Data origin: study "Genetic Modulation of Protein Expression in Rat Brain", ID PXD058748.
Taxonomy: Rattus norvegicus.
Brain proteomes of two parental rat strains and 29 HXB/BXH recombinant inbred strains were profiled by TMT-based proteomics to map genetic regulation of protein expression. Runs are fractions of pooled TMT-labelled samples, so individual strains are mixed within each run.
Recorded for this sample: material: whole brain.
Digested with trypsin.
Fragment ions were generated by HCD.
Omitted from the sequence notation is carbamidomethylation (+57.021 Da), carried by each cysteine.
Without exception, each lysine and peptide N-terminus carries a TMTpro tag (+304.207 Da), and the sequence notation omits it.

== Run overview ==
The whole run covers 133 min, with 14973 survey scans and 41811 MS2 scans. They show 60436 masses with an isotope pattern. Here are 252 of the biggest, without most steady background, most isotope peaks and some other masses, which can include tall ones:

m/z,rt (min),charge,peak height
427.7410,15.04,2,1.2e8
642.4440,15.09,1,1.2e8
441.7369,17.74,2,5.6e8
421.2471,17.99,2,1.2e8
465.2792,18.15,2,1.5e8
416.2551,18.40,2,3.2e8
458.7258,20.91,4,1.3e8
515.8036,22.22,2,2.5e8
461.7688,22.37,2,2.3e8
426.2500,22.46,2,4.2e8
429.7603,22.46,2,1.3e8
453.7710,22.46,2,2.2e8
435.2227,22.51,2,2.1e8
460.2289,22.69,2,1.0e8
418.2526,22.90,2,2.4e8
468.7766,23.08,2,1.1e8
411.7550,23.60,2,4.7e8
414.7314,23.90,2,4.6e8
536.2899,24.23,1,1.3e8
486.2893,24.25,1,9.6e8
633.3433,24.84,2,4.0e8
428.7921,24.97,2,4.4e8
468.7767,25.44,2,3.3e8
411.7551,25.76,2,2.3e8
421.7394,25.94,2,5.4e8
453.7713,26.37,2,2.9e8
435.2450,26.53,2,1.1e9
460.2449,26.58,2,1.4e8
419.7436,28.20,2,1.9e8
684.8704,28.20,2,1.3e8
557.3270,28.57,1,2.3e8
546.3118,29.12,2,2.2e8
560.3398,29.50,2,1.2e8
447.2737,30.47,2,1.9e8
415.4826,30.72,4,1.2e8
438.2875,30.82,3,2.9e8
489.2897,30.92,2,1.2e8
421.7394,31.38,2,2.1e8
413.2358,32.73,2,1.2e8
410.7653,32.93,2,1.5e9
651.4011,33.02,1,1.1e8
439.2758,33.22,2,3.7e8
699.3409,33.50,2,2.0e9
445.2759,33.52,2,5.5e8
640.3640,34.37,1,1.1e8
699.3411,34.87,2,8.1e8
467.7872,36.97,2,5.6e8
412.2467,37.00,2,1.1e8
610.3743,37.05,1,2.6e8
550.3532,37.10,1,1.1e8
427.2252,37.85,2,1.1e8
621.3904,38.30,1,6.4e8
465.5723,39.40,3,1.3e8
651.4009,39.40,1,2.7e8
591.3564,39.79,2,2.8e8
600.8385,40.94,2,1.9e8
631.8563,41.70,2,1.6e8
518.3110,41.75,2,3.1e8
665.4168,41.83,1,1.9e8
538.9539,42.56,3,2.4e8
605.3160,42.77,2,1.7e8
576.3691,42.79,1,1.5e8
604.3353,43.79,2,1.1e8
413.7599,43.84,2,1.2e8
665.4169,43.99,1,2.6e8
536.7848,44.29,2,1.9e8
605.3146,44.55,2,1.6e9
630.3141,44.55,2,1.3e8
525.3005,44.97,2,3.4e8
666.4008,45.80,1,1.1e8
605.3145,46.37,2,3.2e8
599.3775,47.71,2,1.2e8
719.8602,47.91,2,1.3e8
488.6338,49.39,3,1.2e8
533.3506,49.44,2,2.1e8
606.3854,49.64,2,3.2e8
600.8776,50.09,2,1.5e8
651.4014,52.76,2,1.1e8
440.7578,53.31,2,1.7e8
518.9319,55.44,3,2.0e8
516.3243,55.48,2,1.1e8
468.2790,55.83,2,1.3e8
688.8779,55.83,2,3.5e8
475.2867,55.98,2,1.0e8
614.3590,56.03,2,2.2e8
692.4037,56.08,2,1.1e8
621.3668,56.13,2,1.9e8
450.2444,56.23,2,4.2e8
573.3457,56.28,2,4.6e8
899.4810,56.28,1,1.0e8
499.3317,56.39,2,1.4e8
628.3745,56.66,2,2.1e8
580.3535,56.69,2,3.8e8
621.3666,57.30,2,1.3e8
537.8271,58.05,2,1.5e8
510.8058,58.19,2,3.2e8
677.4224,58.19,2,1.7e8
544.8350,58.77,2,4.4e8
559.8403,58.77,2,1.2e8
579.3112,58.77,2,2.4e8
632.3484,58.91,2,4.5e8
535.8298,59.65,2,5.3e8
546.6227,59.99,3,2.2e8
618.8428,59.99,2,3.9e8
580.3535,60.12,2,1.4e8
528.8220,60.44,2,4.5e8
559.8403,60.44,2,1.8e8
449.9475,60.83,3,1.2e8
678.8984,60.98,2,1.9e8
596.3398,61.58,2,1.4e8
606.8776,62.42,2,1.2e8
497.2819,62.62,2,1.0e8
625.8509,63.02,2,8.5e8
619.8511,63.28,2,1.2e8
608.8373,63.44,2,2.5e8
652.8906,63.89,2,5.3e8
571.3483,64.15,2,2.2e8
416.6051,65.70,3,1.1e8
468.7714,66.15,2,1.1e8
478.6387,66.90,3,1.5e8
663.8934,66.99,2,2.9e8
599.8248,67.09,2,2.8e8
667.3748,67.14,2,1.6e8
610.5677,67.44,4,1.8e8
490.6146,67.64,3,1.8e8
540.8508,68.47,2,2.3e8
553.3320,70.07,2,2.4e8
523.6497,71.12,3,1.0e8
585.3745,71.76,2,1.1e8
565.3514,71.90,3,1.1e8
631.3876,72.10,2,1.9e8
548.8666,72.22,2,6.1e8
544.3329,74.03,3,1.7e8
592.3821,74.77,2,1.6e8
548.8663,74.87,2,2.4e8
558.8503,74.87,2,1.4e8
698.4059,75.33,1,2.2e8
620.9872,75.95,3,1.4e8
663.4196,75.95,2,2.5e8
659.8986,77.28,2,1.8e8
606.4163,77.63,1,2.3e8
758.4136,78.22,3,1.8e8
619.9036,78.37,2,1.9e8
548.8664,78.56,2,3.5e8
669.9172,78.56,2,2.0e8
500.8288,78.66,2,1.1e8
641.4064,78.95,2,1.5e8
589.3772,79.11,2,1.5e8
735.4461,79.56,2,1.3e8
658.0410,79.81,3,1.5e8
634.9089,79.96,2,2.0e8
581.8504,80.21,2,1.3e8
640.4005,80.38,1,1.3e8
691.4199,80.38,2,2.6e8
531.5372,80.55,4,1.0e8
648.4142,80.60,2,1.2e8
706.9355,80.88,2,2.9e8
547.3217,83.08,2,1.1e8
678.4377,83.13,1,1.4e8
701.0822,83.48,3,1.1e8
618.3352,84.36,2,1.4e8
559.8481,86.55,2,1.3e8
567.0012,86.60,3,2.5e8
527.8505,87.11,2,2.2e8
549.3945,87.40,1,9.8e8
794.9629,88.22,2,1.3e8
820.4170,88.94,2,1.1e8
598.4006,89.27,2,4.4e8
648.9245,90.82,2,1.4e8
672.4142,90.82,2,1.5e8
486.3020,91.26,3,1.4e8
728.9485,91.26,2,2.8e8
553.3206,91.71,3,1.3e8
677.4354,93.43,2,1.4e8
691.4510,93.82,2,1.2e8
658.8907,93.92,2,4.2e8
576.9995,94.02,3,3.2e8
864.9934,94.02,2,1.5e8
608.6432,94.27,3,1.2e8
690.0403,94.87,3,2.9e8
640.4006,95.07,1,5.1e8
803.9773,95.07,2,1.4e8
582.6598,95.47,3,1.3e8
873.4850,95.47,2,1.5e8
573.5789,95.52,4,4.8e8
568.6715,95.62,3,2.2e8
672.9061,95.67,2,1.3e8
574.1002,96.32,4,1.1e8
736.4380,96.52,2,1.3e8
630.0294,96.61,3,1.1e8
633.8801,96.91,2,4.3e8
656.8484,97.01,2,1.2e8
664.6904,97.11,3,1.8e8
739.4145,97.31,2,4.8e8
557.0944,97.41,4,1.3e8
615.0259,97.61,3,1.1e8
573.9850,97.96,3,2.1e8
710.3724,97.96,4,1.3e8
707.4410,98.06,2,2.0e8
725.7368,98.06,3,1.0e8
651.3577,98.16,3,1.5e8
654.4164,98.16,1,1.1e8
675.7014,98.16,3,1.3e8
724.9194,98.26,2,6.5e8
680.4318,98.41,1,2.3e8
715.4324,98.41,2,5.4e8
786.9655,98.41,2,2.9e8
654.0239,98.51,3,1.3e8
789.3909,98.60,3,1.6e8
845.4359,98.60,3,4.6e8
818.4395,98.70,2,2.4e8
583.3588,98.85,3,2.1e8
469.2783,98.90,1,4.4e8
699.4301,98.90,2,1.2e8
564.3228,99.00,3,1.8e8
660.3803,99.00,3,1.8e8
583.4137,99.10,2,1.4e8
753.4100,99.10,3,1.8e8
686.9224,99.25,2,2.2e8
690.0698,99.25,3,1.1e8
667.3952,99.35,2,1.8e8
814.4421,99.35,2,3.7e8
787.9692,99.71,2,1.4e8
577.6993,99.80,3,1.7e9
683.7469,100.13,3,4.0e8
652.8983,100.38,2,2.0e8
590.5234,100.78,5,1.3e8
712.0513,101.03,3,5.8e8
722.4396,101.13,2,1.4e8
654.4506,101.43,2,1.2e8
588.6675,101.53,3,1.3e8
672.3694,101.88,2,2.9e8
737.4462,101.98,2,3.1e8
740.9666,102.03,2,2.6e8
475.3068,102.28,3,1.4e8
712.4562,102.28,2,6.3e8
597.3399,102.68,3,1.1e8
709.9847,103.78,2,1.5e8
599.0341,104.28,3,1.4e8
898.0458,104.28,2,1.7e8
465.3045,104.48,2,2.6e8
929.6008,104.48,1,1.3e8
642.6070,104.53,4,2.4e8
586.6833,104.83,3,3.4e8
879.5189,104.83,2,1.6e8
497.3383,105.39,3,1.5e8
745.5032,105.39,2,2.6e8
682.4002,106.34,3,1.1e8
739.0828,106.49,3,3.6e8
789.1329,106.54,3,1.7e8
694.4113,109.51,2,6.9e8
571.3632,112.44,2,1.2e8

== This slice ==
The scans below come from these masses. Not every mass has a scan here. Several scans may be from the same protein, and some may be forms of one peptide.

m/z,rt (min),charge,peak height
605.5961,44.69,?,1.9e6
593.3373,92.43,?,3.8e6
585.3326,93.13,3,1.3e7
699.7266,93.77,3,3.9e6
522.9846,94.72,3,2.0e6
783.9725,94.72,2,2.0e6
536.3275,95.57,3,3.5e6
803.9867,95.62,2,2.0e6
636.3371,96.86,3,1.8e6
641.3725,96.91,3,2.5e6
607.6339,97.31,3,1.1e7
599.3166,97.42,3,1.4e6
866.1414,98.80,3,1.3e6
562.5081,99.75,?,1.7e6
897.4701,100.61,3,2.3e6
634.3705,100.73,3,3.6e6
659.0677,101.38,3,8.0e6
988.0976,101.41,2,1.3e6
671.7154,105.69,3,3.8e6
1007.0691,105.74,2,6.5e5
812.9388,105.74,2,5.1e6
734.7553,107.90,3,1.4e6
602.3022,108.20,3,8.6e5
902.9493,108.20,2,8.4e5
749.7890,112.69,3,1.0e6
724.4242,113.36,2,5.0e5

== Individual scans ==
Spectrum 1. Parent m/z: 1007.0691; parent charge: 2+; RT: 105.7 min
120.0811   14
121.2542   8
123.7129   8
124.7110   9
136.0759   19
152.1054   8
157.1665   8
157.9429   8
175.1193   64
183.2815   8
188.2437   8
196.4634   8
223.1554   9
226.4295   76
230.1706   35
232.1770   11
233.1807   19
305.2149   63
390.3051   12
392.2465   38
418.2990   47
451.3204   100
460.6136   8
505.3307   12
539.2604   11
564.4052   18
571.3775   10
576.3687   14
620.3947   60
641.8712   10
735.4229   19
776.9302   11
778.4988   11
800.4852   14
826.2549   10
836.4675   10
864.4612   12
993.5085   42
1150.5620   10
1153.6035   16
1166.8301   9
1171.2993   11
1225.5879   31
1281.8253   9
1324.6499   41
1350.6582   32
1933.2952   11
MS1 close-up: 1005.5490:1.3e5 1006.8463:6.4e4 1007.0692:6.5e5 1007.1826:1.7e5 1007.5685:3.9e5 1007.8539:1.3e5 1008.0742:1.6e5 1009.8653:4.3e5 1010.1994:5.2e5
Assignment: SLTEEEIEDVLK
Confidence in the match: very high, 99%
Also possible: none
Protein: Arylamine N-acetyltransferase 2 (Nat2, P50298) (or a close relative)
Peaks accounted for: 305.2149 cleaved tag | 392.2465 b1 | 451.3204 y1 | 505.3307 b2 | 564.4052 y2 | 735.4229 b4 | 778.4988 y4 | 836.4675 a5 | 864.4612 b5 | 993.5085 b6 | 1350.6582 b9

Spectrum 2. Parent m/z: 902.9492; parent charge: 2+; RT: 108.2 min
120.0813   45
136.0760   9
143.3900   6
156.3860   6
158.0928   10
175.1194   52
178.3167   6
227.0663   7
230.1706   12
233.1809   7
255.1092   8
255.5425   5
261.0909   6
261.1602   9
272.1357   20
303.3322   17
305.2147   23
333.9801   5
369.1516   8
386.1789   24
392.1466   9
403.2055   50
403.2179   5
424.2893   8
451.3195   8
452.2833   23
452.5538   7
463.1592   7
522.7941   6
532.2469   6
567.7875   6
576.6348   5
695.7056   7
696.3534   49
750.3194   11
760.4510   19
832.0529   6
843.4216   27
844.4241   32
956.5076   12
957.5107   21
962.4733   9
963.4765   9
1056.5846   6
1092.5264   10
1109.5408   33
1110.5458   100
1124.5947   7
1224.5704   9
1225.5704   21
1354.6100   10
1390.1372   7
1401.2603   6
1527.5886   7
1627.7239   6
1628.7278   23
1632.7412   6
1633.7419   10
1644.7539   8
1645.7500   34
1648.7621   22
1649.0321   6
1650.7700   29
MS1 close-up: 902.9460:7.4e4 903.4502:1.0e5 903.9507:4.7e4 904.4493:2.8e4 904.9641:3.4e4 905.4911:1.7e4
Assignment: FEDFLVSMENNR
Confidence in the match: very high, 99%
Also possible: none
Protein: Spectrin beta chain (LOC314251, A6HCB4)
Peaks accounted for: 120.0813 immonium F | 158.0928 y1-NH3 | 175.1194 y1 | 261.0909 int. ME | 261.1602 int. FL | 272.1357 y2-NH3 | 305.2147 cleaved tag | 386.1789 y3-NH3 | 392.1466 int. EDF | 403.2055 y3 | 424.2893 a1 | 452.2833 b1 | 532.2469 y4 | 696.3534 b3 | 750.3194 y6 | 843.4216 b4 | 956.5076 b5 | 962.4733 y8 | 963.4765 y8 13C | 1109.5408 y9 | 1124.5947 b7-H2O | 1224.5704 y10

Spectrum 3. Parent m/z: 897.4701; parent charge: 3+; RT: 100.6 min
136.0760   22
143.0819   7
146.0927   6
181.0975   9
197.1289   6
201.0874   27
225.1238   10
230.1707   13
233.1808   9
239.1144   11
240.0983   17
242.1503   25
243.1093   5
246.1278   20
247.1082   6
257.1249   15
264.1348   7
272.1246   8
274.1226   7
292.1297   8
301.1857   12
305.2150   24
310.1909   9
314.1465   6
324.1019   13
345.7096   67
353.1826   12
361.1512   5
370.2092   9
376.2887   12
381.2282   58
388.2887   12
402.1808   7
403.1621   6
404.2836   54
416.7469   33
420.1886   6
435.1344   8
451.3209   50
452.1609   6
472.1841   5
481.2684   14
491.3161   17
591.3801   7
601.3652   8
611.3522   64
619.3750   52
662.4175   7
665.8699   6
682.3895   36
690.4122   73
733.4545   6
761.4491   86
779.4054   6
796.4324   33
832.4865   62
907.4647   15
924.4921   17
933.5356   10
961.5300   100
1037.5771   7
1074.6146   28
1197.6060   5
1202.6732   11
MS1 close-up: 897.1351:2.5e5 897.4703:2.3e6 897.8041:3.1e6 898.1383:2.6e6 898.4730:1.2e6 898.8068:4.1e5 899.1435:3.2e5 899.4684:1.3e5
Assignment: VSQAAAELQQYCIQNACK
Confidence in the match: very high, 99%
Also possible: none
Protein: Guanine nucleotide-binding protein subunit gamma (Gng10, Q3KRE3)
Peaks accounted for: 136.0760 immonium Y | 143.0819 int. AA | 201.0874 int. AE | 242.1503 int. LQ | 243.1093 int. QN | 246.1278 int. CI-CO | 257.1249 int. QQ | 264.1348 int. QY-CO | 272.1246 int. AAE | 274.1226 int. CI | 292.1297 int. QY | 305.2150 cleaved tag | 314.1465 int. QNA | 324.1019 int. YC | 370.2092 int. LQQ | 376.2887 a1 | 402.1808 int. CIQ | 404.2836 b1 | 420.1886 int. QQY | 451.3209 y1 | 452.1609 int. QYC | 491.3161 b2 | 591.3801 a3 | 601.3652 b3-H2O | 611.3522 y2 | 619.3750 b3 | 662.4175 a4 | 682.3895 y3 | 690.4122 b4 | 733.4545 a5 | 761.4491 b5 | 779.4054 y4-NH3 | 796.4324 y4 | 832.4865 b6 | 907.4647 y5-NH3 | 924.4921 y5 | 933.5356 a7 | 961.5300 b7 | 1037.5771 y6 | 1074.6146 b8 | 1197.6060 y7 | 1202.6732 b9

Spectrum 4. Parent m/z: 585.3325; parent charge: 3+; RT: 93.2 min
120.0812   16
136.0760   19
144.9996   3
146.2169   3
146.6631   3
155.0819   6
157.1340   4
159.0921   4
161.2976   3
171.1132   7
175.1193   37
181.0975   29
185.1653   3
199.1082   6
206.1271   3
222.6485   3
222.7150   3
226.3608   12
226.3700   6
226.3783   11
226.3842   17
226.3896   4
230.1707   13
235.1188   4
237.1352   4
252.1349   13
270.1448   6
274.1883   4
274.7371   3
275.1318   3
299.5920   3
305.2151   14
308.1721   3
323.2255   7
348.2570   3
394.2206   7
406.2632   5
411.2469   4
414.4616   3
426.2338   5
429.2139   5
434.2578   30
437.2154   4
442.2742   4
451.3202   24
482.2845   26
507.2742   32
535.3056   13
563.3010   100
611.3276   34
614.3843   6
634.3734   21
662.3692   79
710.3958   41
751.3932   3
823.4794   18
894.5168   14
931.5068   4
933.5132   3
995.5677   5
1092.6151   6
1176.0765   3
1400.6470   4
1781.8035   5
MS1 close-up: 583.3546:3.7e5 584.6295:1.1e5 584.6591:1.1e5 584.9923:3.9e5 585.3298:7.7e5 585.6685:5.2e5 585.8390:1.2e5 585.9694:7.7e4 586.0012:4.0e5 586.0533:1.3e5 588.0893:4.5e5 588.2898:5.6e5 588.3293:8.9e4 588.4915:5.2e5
Assignment: EEVPTALVEAHVR
Confidence in the match: very high, 99%
Also possible: none
Protein: SWI/SNF related, matrix associated, actin dependent regulator of chromatin, subfamily c, member 2 (Smarcc2, D4A510)
Peaks accounted for: 171.1132 int. PT-CO | 175.1193 y1 | 181.0975 int. PT-H2O | 199.1082 int. PT | 206.1271 y3++ | 237.1352 int. HV | 252.1349 int. PTA-H2O | 270.1448 int. PTA | 274.1883 y2 | 305.2151 cleaved tag | 308.1721 int. AHV | 394.2206 y3-NH3 | 406.2632 a1 | 411.2469 y3 | 434.2578 b1 | 437.2154 int. VEAH | 482.2845 y4 | 535.3056 a2 | 563.3010 b2 | 611.3276 y5 | 634.3734 a3 | 662.3692 b3 | 710.3958 y6 | 823.4794 y7 | 894.5168 y8 | 931.5068 b6 | 995.5677 y9 | 1092.6151 y10

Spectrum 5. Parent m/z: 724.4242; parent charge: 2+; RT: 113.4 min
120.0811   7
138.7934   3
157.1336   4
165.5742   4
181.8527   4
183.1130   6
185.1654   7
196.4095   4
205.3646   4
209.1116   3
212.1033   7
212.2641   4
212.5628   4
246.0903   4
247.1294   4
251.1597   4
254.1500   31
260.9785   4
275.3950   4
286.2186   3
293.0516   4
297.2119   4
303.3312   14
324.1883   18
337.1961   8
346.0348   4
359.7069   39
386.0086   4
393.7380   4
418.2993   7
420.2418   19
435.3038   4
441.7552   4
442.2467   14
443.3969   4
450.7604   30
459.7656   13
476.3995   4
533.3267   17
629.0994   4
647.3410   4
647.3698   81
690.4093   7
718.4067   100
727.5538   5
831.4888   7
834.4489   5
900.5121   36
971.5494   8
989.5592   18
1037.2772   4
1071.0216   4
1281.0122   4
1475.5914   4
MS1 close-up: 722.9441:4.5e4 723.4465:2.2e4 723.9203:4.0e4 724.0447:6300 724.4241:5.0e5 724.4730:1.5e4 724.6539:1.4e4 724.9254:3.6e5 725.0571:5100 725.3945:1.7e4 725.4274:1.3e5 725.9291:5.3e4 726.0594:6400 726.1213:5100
Assignment: DLNALSALVLD
Confidence in the match: very high, 99%
Also possible: none
Protein: NEDD4-binding protein 1 (N4bp1, D3ZT79)
Peaks accounted for: 247.1294 y2 | 420.2418 b1 | 533.3267 b2 | 647.3698 b3 | 690.4093 a4 | 718.4067 b4 | 831.4888 b5 | 900.5121 b6-H2O | 971.5494 b7-H2O | 989.5592 b7

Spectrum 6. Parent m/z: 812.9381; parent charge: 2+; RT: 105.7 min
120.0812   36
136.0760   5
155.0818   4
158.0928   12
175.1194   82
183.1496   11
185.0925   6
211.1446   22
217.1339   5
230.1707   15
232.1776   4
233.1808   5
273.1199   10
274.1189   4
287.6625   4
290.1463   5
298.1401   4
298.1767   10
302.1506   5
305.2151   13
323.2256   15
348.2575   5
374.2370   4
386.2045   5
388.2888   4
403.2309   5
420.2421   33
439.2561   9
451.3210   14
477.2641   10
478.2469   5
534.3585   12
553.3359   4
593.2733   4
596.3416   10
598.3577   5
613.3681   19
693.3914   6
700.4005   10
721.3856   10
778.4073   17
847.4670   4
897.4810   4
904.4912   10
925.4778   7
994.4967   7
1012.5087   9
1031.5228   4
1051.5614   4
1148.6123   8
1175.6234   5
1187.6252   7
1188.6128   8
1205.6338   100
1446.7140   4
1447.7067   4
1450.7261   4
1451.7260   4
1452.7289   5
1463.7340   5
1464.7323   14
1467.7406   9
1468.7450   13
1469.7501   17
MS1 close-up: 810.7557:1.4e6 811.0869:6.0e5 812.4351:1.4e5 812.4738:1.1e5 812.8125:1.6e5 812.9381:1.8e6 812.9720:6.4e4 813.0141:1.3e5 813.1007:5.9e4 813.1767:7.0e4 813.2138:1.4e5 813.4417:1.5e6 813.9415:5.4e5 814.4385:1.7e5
Assignment: DGPFGFSPLIDR
Confidence in the match: very high, 99%
Also possible: none
Protein: Neuropilin and tolloid-like protein 2 (Neto2, C6K2K4)
Peaks accounted for: 120.0812 immonium F | 155.0818 int. GP | 158.0928 y1-NH3 | 175.1194 y1 | 183.1496 int. PL-CO | 185.0925 int. SP | 211.1446 int. PL | 273.1199 y2-NH3 | 290.1463 y2 | 298.1767 int. SPL | 302.1506 int. GPF | 305.2151 cleaved tag | 386.2045 y3-NH3 | 403.2309 y3 | 420.2421 b1 | 439.2561 int. PLID | 477.2641 b2 | 596.3416 y5-NH3 | 613.3681 y5 | 693.3914 a4 | 700.4005 y6 | 721.3856 b4 | 778.4073 b5 | 847.4670 y7 | 897.4810 a6 | 904.4912 y8 | 925.4778 b6 | 994.4967 b7-H2O | 1012.5087 b7 | 1051.5614 y9 | 1148.6123 y10 | 1187.6252 y11-H2O | 1188.6128 y11-NH3 | 1205.6338 y11

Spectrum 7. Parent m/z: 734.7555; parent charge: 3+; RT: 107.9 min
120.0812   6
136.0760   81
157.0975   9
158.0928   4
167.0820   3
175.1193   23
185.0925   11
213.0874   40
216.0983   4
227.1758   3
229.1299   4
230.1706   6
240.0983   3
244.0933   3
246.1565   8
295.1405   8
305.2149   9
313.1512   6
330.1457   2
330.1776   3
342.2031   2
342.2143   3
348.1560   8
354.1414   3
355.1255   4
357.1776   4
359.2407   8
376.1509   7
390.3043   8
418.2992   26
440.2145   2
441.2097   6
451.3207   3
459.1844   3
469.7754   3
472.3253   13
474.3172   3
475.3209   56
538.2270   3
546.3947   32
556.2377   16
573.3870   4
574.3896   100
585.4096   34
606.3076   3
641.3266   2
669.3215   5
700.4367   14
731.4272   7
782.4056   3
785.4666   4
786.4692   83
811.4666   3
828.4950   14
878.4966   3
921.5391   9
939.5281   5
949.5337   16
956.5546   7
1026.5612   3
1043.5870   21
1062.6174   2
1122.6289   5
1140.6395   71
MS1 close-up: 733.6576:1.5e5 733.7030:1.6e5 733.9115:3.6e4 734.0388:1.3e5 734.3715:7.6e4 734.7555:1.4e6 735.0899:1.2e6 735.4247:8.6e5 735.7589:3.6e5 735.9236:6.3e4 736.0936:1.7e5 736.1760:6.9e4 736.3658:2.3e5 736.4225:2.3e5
Assignment: LGVPDYIPSQQDILLAR
Confidence in the match: very high, 99%
Also possible: none
Protein: Guanine nucleotide-binding protein subunit alpha-13 (Gna13, Q6Q7Y5)
Peaks accounted for: 136.0760 immonium Y | 157.0975 int. GV | 158.0928 y1-NH3 | 167.0820 int. PS-H2O | 175.1193 y1 | 185.0925 int. PS | 213.0874 int. PD | 216.0983 int. SQ | 227.1758 int. IL | 229.1299 y2-NH3 | 244.0933 int. QD | 246.1565 y2 | 295.1405 int. PSQ-H2O | 305.2149 cleaved tag | 313.1512 int. PSQ | 342.2031 int. DIL | 342.2143 y3-NH3 | 357.1776 int. QDI | 359.2407 y3 | 376.1509 int. PDY | 390.3043 a1 | 418.2992 b1 | 441.2097 int. PSQQ | 459.1844 int. SQQD | 469.7754 y8-H2O++ | 472.3253 y4 | 475.3209 b2 | 546.3947 a3 | 556.2377 int. PSQQD | 574.3896 b3 | 585.4096 y5 | 669.3215 int. PSQQDI | 700.4367 y6 | 786.4692 b5 | 811.4666 y7-NH3 | 828.4950 y7 | 921.5391 a6 | 939.5281 y8-NH3 | 949.5337 b6 | 956.5546 y8 | 1026.5612 y9-NH3 | 1043.5870 y9 | 1062.6174 b7 | 1122.6289 y10-H2O | 1140.6395 y10

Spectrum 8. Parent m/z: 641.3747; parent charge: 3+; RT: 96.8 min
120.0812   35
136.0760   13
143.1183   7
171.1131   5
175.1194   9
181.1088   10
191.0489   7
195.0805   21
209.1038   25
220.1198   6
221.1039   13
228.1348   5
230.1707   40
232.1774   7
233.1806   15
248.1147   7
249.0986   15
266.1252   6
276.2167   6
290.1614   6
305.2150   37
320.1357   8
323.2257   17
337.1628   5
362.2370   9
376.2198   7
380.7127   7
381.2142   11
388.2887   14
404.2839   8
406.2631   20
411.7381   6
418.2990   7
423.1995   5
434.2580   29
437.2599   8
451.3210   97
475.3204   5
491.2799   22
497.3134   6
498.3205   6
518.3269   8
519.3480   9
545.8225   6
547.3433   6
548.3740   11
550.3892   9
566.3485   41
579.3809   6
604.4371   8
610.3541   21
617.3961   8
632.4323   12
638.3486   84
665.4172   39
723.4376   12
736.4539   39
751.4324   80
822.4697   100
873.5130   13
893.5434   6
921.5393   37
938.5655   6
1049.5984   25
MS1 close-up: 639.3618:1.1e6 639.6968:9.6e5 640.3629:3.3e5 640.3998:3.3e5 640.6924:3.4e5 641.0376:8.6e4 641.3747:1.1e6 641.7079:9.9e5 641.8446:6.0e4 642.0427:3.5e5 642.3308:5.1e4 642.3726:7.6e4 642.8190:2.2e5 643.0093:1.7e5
Assignment: EGFLAVQHAVDK
Confidence in the match: very high, 99%
Also possible: none
Protein: Phospholipid-transporting ATPase ABCA3 (Abca3, A0A0G2K1Q8)
Peaks accounted for: 120.0812 immonium F | 143.1183 int. AV-CO | 171.1131 int. AV | 181.1088 int. HA-CO | 209.1038 int. HA | 228.1348 int. VQ | 266.1252 int. QH | 305.2150 cleaved tag | 337.1628 int. QHA | 406.2631 a1 | 423.1995 int. HAVD | 434.2580 b1 | 437.2599 y5++ | 451.3210 y1 | 491.2799 b2 | 566.3485 y2 | 610.3541 a3 | 638.3486 b3 | 665.4172 y3 | 723.4376 a4 | 736.4539 y4 | 751.4324 b4 | 822.4697 b5 | 873.5130 y5 | 893.5434 a6 | 921.5393 b6 | 1049.5984 b7

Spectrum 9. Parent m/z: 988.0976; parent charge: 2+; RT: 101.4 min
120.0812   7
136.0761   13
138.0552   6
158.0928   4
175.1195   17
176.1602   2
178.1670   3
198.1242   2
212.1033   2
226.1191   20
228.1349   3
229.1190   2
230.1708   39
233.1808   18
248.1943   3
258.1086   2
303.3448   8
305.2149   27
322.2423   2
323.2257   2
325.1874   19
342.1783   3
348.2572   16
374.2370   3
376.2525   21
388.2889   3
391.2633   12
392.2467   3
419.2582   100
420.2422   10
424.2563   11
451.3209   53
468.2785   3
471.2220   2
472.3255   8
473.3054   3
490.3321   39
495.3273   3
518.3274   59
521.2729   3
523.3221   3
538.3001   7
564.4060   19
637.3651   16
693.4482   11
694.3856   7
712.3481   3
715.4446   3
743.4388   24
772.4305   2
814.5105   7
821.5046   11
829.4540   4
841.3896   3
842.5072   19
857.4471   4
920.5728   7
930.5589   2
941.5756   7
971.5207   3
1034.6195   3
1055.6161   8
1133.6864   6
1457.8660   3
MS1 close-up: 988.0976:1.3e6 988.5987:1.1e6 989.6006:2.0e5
Assignment: NVPQVVNVQELK
Confidence in the match: very high, 99%
Also possible: none
Protein: Nucleoporin 214 (Nup214, D4ACK1)
Peaks accounted for: 198.1242 int. PQ-CO | 226.1191 int. PQ | 228.1349 int. QV | 258.1086 int. QE | 305.2149 cleaved tag | 325.1874 int. VPQ | 342.1783 int. NVQ | 391.2633 a1 | 419.2582 b1 | 424.2563 int. VPQV | 451.3209 y1 | 471.2220 int. NVQE | 490.3321 a2 | 518.3274 b2 | 538.3001 int. PQVVN | 564.4060 y2 | 637.3651 int. PQVVNV | 693.4482 y3 | 715.4446 a4 | 743.4388 b4 | 814.5105 a5 | 821.5046 y4 | 842.5072 b5 | 920.5728 y5 | 941.5756 b6 | 1034.6195 y6 | 1055.6161 b7 | 1133.6864 y7 | 1457.8660 y10

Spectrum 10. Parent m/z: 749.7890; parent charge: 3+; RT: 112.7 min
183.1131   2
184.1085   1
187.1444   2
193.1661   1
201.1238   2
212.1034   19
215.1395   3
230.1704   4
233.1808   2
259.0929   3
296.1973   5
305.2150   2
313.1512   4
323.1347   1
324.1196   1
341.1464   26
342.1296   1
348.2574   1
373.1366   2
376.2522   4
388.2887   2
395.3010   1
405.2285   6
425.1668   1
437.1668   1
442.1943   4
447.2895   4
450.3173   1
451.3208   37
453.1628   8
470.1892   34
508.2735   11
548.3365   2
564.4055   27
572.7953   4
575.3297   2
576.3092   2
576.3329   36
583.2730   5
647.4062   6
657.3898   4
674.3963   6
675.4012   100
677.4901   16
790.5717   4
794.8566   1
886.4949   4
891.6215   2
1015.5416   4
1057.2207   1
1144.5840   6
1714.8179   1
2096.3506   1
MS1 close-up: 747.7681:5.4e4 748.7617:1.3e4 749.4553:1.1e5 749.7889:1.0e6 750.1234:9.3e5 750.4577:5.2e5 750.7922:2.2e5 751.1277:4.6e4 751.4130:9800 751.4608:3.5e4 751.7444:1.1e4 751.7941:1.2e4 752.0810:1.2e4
Assignment: AAEVPNEELVTLLLK
Confidence in the match: very high, 99%
Also possible: none
Protein: Vacuolar protein sorting 13 homolog C (Vps13c, A0A8I5ZMR7)
Peaks accounted for: 183.1131 int. VT-H2O | 184.1085 int. PN-CO | 187.1444 int. TL-CO | 201.1238 int. VT | 212.1034 int. PN | 215.1395 int. TL | 259.0929 int. EE | 305.2150 cleaved tag | 323.1347 int. PNE-H2O | 341.1464 int. PNE | 348.2574 a1 | 373.1366 int. NEE | 376.2522 b1 | 447.2895 b2 | 451.3208 y1 | 470.1892 int. PNEE | 548.3365 a3 | 564.4055 y2 | 576.3329 b3 | 583.2730 int. PNEEL | 647.4062 a4 | 657.3898 b4-H2O | 675.4012 b4 | 677.4901 y3 | 790.5717 y4 | 886.4949 b6 | 891.6215 y5 | 1015.5416 b7 | 1144.5840 b8

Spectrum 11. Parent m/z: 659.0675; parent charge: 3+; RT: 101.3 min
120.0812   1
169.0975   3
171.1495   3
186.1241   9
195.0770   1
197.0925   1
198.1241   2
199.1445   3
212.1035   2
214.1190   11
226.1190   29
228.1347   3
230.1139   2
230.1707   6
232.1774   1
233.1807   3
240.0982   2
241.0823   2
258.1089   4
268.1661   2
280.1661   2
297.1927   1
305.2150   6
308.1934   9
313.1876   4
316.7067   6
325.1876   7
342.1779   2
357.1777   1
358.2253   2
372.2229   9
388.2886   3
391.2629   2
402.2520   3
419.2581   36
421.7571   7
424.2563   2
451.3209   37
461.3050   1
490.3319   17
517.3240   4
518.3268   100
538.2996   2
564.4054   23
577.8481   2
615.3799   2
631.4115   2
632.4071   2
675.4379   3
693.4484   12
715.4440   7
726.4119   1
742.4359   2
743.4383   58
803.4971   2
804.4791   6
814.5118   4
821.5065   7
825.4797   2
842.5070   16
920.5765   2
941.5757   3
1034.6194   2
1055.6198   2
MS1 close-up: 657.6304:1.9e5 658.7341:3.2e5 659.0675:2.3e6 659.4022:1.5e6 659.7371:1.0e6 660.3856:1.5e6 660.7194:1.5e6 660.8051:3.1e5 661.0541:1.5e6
The same neutral mass as scan 9, in a different charge state and at about the same time. Shared peaks include that scan's b6, b7, y1, y2, y3, y4, y5 and y6.
Assignment: NVPQVVNVQELK
Confidence in the match: very high, 99%
Also possible: none
Protein: Nucleoporin 214 (Nup214, D4ACK1)
Peaks accounted for: 171.1495 int. VV-CO | 186.1241 int. VN-CO | 198.1241 int. PQ-CO | 199.1445 int. VV | 214.1190 int. VN | 226.1190 int. PQ | 228.1347 int. QV | 230.1139 int. QE-CO | 240.0982 int. QE-H2O | 258.1089 int. QE | 305.2150 cleaved tag | 313.1876 int. VVN | 325.1876 int. VPQ | 342.1779 int. NVQ | 357.1777 int. VQE | 391.2629 a1 | 402.2520 y4-H2O++ | 419.2581 b1 | 424.2563 int. VPQV | 451.3209 y1 | 490.3319 a2 | 518.3268 b2 | 538.2996 int. PQVVN | 564.4054 y2 | 615.3799 b3 | 675.4379 y3-H2O | 693.4484 y3 | 715.4440 a4 | 726.4119 b4-NH3 | 743.4383 b4 | 803.4971 y4-H2O | 804.4791 y4-NH3 | 814.5118 a5 | 821.5065 y4 | 825.4797 b5-NH3 | 842.5070 b5 | 920.5765 y5 | 941.5757 b6 | 1034.6194 y6 | 1055.6198 b7

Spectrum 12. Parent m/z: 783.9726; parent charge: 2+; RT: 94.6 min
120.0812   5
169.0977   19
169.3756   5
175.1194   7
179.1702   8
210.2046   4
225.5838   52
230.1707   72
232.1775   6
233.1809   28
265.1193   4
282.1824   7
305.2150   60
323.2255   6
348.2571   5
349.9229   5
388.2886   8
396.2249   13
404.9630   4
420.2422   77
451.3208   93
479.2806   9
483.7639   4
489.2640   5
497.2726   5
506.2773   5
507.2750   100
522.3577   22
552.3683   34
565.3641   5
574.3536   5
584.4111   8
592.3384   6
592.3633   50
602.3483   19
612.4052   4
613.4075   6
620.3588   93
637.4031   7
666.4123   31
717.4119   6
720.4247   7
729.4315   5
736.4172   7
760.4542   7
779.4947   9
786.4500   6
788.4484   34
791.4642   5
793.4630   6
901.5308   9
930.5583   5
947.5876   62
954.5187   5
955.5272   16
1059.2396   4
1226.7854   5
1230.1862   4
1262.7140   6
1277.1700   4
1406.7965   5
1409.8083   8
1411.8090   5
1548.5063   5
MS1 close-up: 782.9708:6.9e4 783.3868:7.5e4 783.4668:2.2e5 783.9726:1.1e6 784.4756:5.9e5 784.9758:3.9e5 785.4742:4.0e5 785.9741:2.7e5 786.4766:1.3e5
Assignment: DSLPALNTK
Confidence in the match: very high, 99%
Also possible: none
Protein: Diacylglycerol kinase (Dgkd, A0ABK0M875)
Peaks accounted for: 169.0977 int. PA | 282.1824 int. LPA | 305.2150 cleaved tag | 396.2249 int. PALN | 420.2422 b1 | 451.3208 y1 | 479.2806 a2 | 489.2640 b2-H2O | 497.2726 int. PALNT | 507.2750 b2 | 552.3683 y2 | 574.3536 y8++ | 592.3633 a3 | 602.3483 b3-H2O | 620.3588 b3 | 666.4123 y3 | 717.4119 b4 | 760.4542 a5 | 779.4947 y4 | 788.4484 b5 | 901.5308 b6 | 930.5583 y6-NH3 | 947.5876 y6

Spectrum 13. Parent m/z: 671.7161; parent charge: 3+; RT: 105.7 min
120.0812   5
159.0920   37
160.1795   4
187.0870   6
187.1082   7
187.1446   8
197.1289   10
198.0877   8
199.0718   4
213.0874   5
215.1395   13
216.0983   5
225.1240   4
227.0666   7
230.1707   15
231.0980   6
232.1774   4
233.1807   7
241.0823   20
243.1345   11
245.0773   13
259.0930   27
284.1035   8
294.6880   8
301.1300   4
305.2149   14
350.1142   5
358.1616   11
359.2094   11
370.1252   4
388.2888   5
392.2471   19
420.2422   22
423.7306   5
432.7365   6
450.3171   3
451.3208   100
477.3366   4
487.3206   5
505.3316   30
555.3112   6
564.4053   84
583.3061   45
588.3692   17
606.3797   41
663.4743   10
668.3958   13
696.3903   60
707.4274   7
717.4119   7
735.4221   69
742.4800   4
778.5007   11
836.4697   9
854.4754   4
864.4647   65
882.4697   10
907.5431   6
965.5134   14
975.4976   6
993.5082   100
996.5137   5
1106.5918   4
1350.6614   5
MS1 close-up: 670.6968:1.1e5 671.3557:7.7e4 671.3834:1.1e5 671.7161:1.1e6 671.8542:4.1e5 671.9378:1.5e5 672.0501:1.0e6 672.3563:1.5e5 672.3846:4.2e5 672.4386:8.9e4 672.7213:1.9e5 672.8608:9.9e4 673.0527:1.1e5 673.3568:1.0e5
The same neutral mass as scan 1, at another charge and at about the same time. Recurring here: scan 1's b2, b4, b5, b6, b9, y1, y2 and y4.
Assignment: SLTEEEIEDVLK
Confidence in the match: very high, 99%
Also possible: none
Protein: Arylamine N-acetyltransferase 2 (Nat2, P50298) (or a close relative)
Peaks accounted for: 187.1446 int. LT-CO | 197.1289 int. LT-H2O | 213.0874 int. TE-H2O | 215.1395 int. LT | 225.1240 int. EI-H2O | 227.0666 int. ED-H2O | 231.0980 int. TE | 241.0823 int. EE-H2O | 243.1345 int. EI | 245.0773 int. ED | 259.0930 int. EE | 305.2149 cleaved tag | 358.1616 int. IED | 392.2471 b1 | 451.3208 y1 | 477.3366 a2 | 487.3206 b2-H2O | 505.3316 b2 | 564.4053 y2 | 588.3692 b3-H2O | 606.3797 b3 | 663.4743 y3 | 707.4274 a4 | 717.4119 b4-H2O | 735.4221 b4 | 778.5007 y4 | 836.4697 a5 | 864.4647 b5 | 907.5431 y5 | 965.5134 a6 | 975.4976 b6-H2O | 993.5082 b6 | 1106.5918 b7 | 1350.6614 b9

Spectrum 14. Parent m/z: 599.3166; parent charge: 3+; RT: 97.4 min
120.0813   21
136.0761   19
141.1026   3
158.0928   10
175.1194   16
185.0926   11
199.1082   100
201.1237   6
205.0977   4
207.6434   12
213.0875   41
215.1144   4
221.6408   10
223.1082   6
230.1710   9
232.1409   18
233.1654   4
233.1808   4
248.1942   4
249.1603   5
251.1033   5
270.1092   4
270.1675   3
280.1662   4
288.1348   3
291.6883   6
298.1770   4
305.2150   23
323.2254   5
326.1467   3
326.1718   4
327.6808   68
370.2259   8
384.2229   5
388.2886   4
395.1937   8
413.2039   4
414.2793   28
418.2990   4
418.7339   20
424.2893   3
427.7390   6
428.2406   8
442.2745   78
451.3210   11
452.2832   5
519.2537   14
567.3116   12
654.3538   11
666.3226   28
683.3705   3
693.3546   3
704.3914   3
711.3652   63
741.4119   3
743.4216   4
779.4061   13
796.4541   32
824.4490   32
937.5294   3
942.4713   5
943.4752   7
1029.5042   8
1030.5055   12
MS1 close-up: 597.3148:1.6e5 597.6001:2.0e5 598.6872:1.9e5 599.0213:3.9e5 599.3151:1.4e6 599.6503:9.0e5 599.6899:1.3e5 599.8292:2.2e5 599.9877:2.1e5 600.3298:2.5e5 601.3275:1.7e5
Assignment: HPDISYIFGTEGR
Confidence in the match: very high, 99%
Also possible: none
Protein: Nuclear pore complex protein Nup107 (Nup107, P52590)
Peaks accounted for: 120.0813 immonium F | 136.0761 immonium Y | 158.0928 y1-NH3 | 175.1194 y1 | 185.0926 int. PD-CO | 201.1237 int. IS | 205.0977 int. FG | 213.0875 int. PD | 215.1144 y2-NH3 | 221.6408 b1++ | 223.1082 y4-NH3++ | 232.1409 y2 | 251.1033 int. SY | 270.1675 b2++ | 305.2150 cleaved tag | 326.1718 int. PDI | 327.6808 b3++ | 384.2229 b4++ | 413.2039 int. PDIS | 414.2793 a1 | 418.7339 b5-H2O++ | 427.7390 b5++ | 442.2745 b1 | 519.2537 y5 | 654.3538 b3 | 666.3226 y6 | 779.4061 y7 | 942.4713 y8 | 1029.5042 y9

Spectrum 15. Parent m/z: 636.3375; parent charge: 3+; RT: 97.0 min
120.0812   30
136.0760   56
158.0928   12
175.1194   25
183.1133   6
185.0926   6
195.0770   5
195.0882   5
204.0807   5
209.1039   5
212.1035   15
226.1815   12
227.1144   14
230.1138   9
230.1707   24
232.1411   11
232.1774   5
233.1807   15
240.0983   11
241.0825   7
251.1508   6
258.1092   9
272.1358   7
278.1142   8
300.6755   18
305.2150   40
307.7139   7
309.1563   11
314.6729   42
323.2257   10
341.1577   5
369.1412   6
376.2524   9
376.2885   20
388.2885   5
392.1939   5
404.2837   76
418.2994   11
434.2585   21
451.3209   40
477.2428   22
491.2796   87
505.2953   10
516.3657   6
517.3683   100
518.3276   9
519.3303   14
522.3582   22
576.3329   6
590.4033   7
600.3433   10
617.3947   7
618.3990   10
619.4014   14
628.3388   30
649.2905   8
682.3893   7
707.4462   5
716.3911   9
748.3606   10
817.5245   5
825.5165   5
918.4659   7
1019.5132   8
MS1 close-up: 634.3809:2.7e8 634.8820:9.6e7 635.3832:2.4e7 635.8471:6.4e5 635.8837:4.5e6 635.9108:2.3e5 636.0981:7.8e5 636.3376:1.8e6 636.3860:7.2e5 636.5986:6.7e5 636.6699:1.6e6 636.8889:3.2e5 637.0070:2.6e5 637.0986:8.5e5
Assignment: ADHLFTGIVGDTSNR
Confidence in the match: very high, 99%
Also possible: none
Protein: RCG36571 (rCG_36571, A6JSD3)
Peaks accounted for: 120.0812 immonium F | 158.0928 y1-NH3 | 175.1194 y1 | 272.1358 y2-NH3 | 305.2150 cleaved tag | 314.6729 b3++ | 376.2524 b1 | 477.2428 y4 | 491.2796 b2 | 600.3433 a3 | 628.3388 b3 | 649.2905 y6 | 748.3606 y7 | 918.4659 y9 | 1019.5132 y10

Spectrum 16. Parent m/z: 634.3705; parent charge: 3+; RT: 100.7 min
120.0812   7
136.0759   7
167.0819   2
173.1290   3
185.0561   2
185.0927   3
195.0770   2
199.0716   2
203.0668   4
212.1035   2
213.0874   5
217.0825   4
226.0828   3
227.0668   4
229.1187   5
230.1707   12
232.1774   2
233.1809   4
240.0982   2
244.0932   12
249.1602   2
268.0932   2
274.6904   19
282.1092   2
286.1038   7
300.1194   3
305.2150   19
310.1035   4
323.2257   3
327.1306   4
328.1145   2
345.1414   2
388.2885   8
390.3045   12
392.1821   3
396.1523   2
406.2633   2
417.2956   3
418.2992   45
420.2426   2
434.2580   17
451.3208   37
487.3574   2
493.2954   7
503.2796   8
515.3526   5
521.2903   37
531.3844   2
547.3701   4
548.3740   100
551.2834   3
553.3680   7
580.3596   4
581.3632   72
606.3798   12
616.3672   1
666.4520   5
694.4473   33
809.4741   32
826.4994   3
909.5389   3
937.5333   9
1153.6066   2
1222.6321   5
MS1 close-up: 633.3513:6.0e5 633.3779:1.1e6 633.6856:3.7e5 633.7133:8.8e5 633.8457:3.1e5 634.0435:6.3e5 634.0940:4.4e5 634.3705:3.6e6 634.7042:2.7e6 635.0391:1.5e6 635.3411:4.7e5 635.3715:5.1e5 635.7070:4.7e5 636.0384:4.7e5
Assignment: LYIDQTDSIPK
Confidence in the match: very high, 99%
Also possible: none
Protein: Vascular cell adhesion protein 1 (Vcam1, P29534)
Peaks accounted for: 136.0759 immonium Y | 185.0561 int. DS-H2O | 199.0716 int. TD-H2O | 203.0668 int. DS | 217.0825 int. TD | 229.1187 int. ID | 244.0932 int. DQ | 274.6904 y2++ | 305.2150 cleaved tag | 327.1306 int. DQT-H2O | 345.1414 int. DQT | 390.3045 a1 | 392.1821 int. YID | 418.2992 b1 | 451.3208 y1 | 548.3740 y2 | 553.3680 a2 | 581.3632 b2 | 666.4520 a3 | 694.4473 b3 | 809.4741 b4 | 909.5389 a5 | 937.5333 b5 | 1153.6066 b7 | 1222.6321 b8-H2O

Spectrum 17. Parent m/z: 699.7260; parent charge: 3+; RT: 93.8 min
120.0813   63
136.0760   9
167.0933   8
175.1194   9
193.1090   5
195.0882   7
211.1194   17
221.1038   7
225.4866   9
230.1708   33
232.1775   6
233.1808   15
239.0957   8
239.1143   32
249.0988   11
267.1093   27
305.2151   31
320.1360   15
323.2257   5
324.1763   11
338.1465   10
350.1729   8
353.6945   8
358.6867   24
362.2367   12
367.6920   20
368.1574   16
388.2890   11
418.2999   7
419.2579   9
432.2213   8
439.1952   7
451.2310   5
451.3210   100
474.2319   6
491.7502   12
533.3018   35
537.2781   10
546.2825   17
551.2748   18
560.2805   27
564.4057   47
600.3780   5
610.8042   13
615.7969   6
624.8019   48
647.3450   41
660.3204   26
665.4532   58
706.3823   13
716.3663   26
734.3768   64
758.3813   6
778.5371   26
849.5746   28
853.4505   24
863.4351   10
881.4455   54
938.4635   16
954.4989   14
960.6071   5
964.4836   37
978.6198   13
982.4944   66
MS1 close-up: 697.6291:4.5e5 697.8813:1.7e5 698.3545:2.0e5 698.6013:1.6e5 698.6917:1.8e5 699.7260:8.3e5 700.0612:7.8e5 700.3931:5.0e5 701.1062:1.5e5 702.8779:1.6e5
Assignment: GGNNSFTHEALTLK
Confidence in the match: very high, 99%
Also possible: none
Protein: Signal recognition particle receptor subunit alpha (Srpra, Q3KRC3)
Peaks accounted for: 120.0813 immonium F | 211.1194 int. TH-CO | 221.1038 int. TH-H2O | 239.1143 int. TH | 249.0988 int. HE-H2O | 267.1093 int. HE | 305.2151 cleaved tag | 320.1360 int. HEA-H2O | 338.1465 int. HEA | 362.2367 b1 | 368.1574 int. THE | 419.2579 b2 | 439.1952 int. THEA | 451.2310 int. HEAL | 451.3210 y1 | 533.3018 b3 | 551.2748 b8-H2O++ | 560.2805 b8++ | 564.4057 y2 | 615.7969 b9-H2O++ | 624.8019 b9++ | 647.3450 b4 | 660.3204 b10++ | 665.4532 y3 | 706.3823 a5 | 716.3663 b5-H2O | 734.3768 b5 | 758.3813 b12-H2O++ | 778.5371 y4 | 849.5746 y5 | 853.4505 a6 | 863.4351 b6-H2O | 881.4455 b6 | 954.4989 a7 | 960.6071 y6-H2O | 964.4836 b7-H2O | 978.6198 y6 | 982.4944 b7

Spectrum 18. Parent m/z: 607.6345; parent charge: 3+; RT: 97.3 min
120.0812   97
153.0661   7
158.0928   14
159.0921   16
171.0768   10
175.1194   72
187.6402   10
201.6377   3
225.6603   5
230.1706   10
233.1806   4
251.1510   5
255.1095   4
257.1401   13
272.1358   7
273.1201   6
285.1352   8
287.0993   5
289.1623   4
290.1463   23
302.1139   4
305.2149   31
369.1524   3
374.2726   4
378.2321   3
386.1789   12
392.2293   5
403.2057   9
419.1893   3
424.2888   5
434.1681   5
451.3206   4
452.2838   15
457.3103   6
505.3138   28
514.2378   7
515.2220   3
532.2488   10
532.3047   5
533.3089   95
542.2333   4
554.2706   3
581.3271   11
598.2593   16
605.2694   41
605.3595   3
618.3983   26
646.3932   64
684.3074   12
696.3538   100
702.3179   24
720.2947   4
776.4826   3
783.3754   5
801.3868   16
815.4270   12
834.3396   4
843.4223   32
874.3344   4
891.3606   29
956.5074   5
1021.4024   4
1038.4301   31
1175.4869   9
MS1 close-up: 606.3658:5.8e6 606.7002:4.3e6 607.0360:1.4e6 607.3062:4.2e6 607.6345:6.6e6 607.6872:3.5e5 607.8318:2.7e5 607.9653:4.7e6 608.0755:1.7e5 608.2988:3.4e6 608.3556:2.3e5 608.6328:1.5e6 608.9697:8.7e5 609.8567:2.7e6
Relative to scan 2, the neutral mass is about 16.00 Da heavier. Recurring here: that scan's b1, b3, b4, b5, y1, y3 and y4.
Assignment: FEDFLVSM[+15.9949]ENNR
Confidence in the match: very high, 99%
Also possible: none
Protein: Spectrin beta chain (LOC314251, A6HCB4)
Peaks accounted for: 120.0812 immonium F | 158.0928 y1-NH3 | 175.1194 y1 | 272.1358 y2-NH3 | 289.1623 y2 | 305.2149 cleaved tag | 386.1789 y3-NH3 | 403.2057 y3 | 424.2888 a1 | 452.2838 b1 | 514.2378 y4-H2O | 515.2220 y4-NH3 | 532.2488 y4 | 554.2706 y9-H2O++ | 581.3271 b2 | 696.3538 b3 | 702.3179 y6-CH4SO | 801.3868 y7-CH4SO | 815.4270 a4 | 843.4223 b4 | 956.5074 b5

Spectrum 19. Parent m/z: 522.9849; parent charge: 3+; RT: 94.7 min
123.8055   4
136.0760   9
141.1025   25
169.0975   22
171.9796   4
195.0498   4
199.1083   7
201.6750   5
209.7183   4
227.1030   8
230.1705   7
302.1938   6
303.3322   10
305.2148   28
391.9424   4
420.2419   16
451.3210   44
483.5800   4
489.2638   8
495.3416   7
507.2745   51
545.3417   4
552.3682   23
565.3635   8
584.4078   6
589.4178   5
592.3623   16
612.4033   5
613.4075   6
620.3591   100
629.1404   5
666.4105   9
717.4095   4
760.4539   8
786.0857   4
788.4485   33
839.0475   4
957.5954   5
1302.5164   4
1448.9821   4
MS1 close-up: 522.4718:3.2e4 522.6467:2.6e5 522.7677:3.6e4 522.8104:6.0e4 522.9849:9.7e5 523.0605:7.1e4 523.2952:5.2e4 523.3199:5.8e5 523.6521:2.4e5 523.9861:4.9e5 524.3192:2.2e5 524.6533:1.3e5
The same neutral mass as scan 12, at another charge and at about the same time. The peaks in common include that scan's b1, b2, b3, b4, b5, y1, y2 and y3.
Assignment: DSLPALNTK
Confidence in the match: very high, 99%
Also possible: none
Protein: Diacylglycerol kinase (Dgkd, A0ABK0M875)
Peaks accounted for: 141.1025 int. PA-CO | 169.0975 int. PA | 305.2148 cleaved tag | 420.2419 b1 | 451.3210 y1 | 489.2638 b2-H2O | 507.2745 b2 | 552.3682 y2 | 592.3623 a3 | 620.3591 b3 | 666.4105 y3 | 717.4095 b4 | 760.4539 a5 | 788.4485 b5

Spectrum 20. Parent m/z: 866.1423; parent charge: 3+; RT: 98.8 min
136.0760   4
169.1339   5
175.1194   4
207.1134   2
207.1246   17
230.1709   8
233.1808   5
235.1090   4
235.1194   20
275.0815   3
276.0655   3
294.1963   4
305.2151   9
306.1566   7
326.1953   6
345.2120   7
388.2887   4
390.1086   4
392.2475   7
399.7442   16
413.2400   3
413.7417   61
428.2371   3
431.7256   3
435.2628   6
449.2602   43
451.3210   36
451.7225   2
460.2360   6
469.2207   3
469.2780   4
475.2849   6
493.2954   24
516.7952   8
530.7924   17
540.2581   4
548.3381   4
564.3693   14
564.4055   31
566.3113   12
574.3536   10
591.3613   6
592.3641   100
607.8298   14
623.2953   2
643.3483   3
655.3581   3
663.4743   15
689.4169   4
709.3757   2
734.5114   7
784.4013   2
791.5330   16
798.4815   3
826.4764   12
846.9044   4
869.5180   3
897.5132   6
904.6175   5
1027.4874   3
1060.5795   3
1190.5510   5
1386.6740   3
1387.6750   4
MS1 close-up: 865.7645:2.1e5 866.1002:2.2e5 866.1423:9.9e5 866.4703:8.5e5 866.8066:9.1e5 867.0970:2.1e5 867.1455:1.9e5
Assignment: STVPHAYATANCDLGAVLK
Confidence in the match: very high, 99%
Also possible: none
Protein: Ac1164 (Pdhx, Q7TQ85)
Peaks accounted for: 136.0760 immonium Y | 207.1134 int. AY-CO | 207.1246 int. PH-CO | 235.1090 int. AY | 235.1194 int. PH | 275.0815 int. NC | 276.0655 int. CD | 305.2151 cleaved tag | 306.1566 int. PHA | 390.1086 int. NCD | 392.2475 b1 | 413.7417 b5++ | 449.2602 b6++ | 451.3210 y1 | 469.2207 int. PHAY | 475.2849 b2-H2O | 493.2954 b2 | 530.7924 b7++ | 540.2581 int. PHAYA | 564.3693 a3 | 564.4055 y2 | 566.3113 b8++ | 574.3536 b3-H2O | 592.3641 b3 | 607.8298 b9-H2O++ | 643.3483 b10-H2O++ | 663.4743 y3 | 689.4169 b4 | 709.3757 b11++ | 734.5114 y4 | 791.5330 y5 | 798.4815 a5 | 826.4764 b5 | 846.9044 b13++ | 869.5180 a6 | 897.5132 b6 | 904.6175 y6 | 1060.5795 b7

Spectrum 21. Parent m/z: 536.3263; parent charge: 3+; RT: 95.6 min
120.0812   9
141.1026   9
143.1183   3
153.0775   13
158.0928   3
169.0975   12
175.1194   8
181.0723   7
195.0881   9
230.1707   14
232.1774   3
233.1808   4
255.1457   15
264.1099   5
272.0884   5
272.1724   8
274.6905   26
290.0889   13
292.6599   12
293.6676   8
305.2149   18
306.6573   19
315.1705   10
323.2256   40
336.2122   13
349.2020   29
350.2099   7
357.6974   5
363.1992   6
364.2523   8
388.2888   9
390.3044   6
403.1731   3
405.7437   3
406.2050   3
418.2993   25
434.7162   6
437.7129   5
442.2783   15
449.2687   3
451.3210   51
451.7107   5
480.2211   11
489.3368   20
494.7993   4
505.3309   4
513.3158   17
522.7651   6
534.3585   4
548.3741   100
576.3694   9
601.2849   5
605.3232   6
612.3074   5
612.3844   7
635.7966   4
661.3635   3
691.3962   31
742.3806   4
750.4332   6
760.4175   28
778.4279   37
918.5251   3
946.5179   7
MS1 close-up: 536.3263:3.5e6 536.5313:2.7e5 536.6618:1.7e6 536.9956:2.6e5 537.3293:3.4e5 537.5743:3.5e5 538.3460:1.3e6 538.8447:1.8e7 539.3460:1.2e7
Assignment: LASDSPALPK
Confidence in the match: very high, 99%
Also possible: none
Protein: 26S proteasome non-ATPase regulatory subunit 9 (Psmd9, Q9WTV5)
Peaks accounted for: 141.1026 int. PA-CO | 169.0975 int. PA | 274.6905 y2++ | 305.2149 cleaved tag | 390.3044 a1 | 418.2993 b1 | 451.3210 y1 | 489.3368 b2 | 548.3741 y2 | 576.3694 b3 | 691.3962 b4 | 750.4332 a5 | 760.4175 b5-H2O | 778.4279 b5 | 918.5251 a7 | 946.5179 b7

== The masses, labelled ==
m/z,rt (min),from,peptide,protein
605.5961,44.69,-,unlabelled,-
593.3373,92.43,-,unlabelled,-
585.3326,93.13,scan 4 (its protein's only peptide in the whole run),EEVPTALVEAHVR,Smarcc2 (rests on one peptide)
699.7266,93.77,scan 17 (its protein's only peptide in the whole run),GGNNSFTHEALTLK,Srpra (rests on one peptide)
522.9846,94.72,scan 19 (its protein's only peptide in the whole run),DSLPALNTK,Dgkd (rests on one peptide)
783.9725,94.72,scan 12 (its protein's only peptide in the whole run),DSLPALNTK,Dgkd (rests on one peptide)
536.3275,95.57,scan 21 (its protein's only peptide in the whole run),LASDSPALPK,Psmd9 (rests on one peptide)
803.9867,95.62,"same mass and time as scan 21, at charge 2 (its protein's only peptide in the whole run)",LASDSPALPK,Psmd9 (rests on one peptide)
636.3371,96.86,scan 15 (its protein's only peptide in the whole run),ADHLFTGIVGDTSNR,RCG36571 (A6JSD3) (rests on one peptide)
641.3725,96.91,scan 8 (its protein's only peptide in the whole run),EGFLAVQHAVDK,Abca3 (rests on one peptide)
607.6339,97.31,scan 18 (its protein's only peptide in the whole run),FEDFLVSM[+15.9949]ENNR,Spectrin beta chain (A6HCB4) (rests on one peptide)
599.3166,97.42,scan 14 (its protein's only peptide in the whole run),HPDISYIFGTEGR,Nup107 (rests on one peptide)
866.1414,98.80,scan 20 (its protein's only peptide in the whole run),STVPHAYATANCDLGAVLK,Pdhx (rests on one peptide)
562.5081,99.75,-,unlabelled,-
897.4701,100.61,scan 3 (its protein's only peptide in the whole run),VSQAAAELQQYCIQNACK,Gng10 (rests on one peptide)
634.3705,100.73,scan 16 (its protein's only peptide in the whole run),LYIDQTDSIPK,Vcam1 (rests on one peptide)
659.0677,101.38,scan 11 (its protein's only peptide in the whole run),NVPQVVNVQELK,Nup214 (rests on one peptide)
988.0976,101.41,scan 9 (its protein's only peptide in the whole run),NVPQVVNVQELK,Nup214 (rests on one peptide)
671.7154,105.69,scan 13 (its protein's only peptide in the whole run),SLTEEEIEDVLK,Nat2 (or a close relative) (rests on one peptide)
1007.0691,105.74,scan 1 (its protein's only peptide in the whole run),SLTEEEIEDVLK,Nat2 (or a close relative) (rests on one peptide)
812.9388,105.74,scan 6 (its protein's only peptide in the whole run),DGPFGFSPLIDR,Neto2 (rests on one peptide)
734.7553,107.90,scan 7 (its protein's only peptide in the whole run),LGVPDYIPSQQDILLAR,Gna13 (rests on one peptide)
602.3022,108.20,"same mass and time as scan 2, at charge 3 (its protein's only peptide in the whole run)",FEDFLVSMENNR,Spectrin beta chain (A6HCB4) (rests on one peptide)
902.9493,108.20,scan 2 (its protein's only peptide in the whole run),FEDFLVSMENNR,Spectrin beta chain (A6HCB4) (rests on one peptide)
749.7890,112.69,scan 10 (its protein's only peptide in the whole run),AAEVPNEELVTLLLK,Vps13c (rests on one peptide)
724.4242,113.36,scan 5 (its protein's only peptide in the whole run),DLNALSALVLD,N4bp1 (rests on one peptide)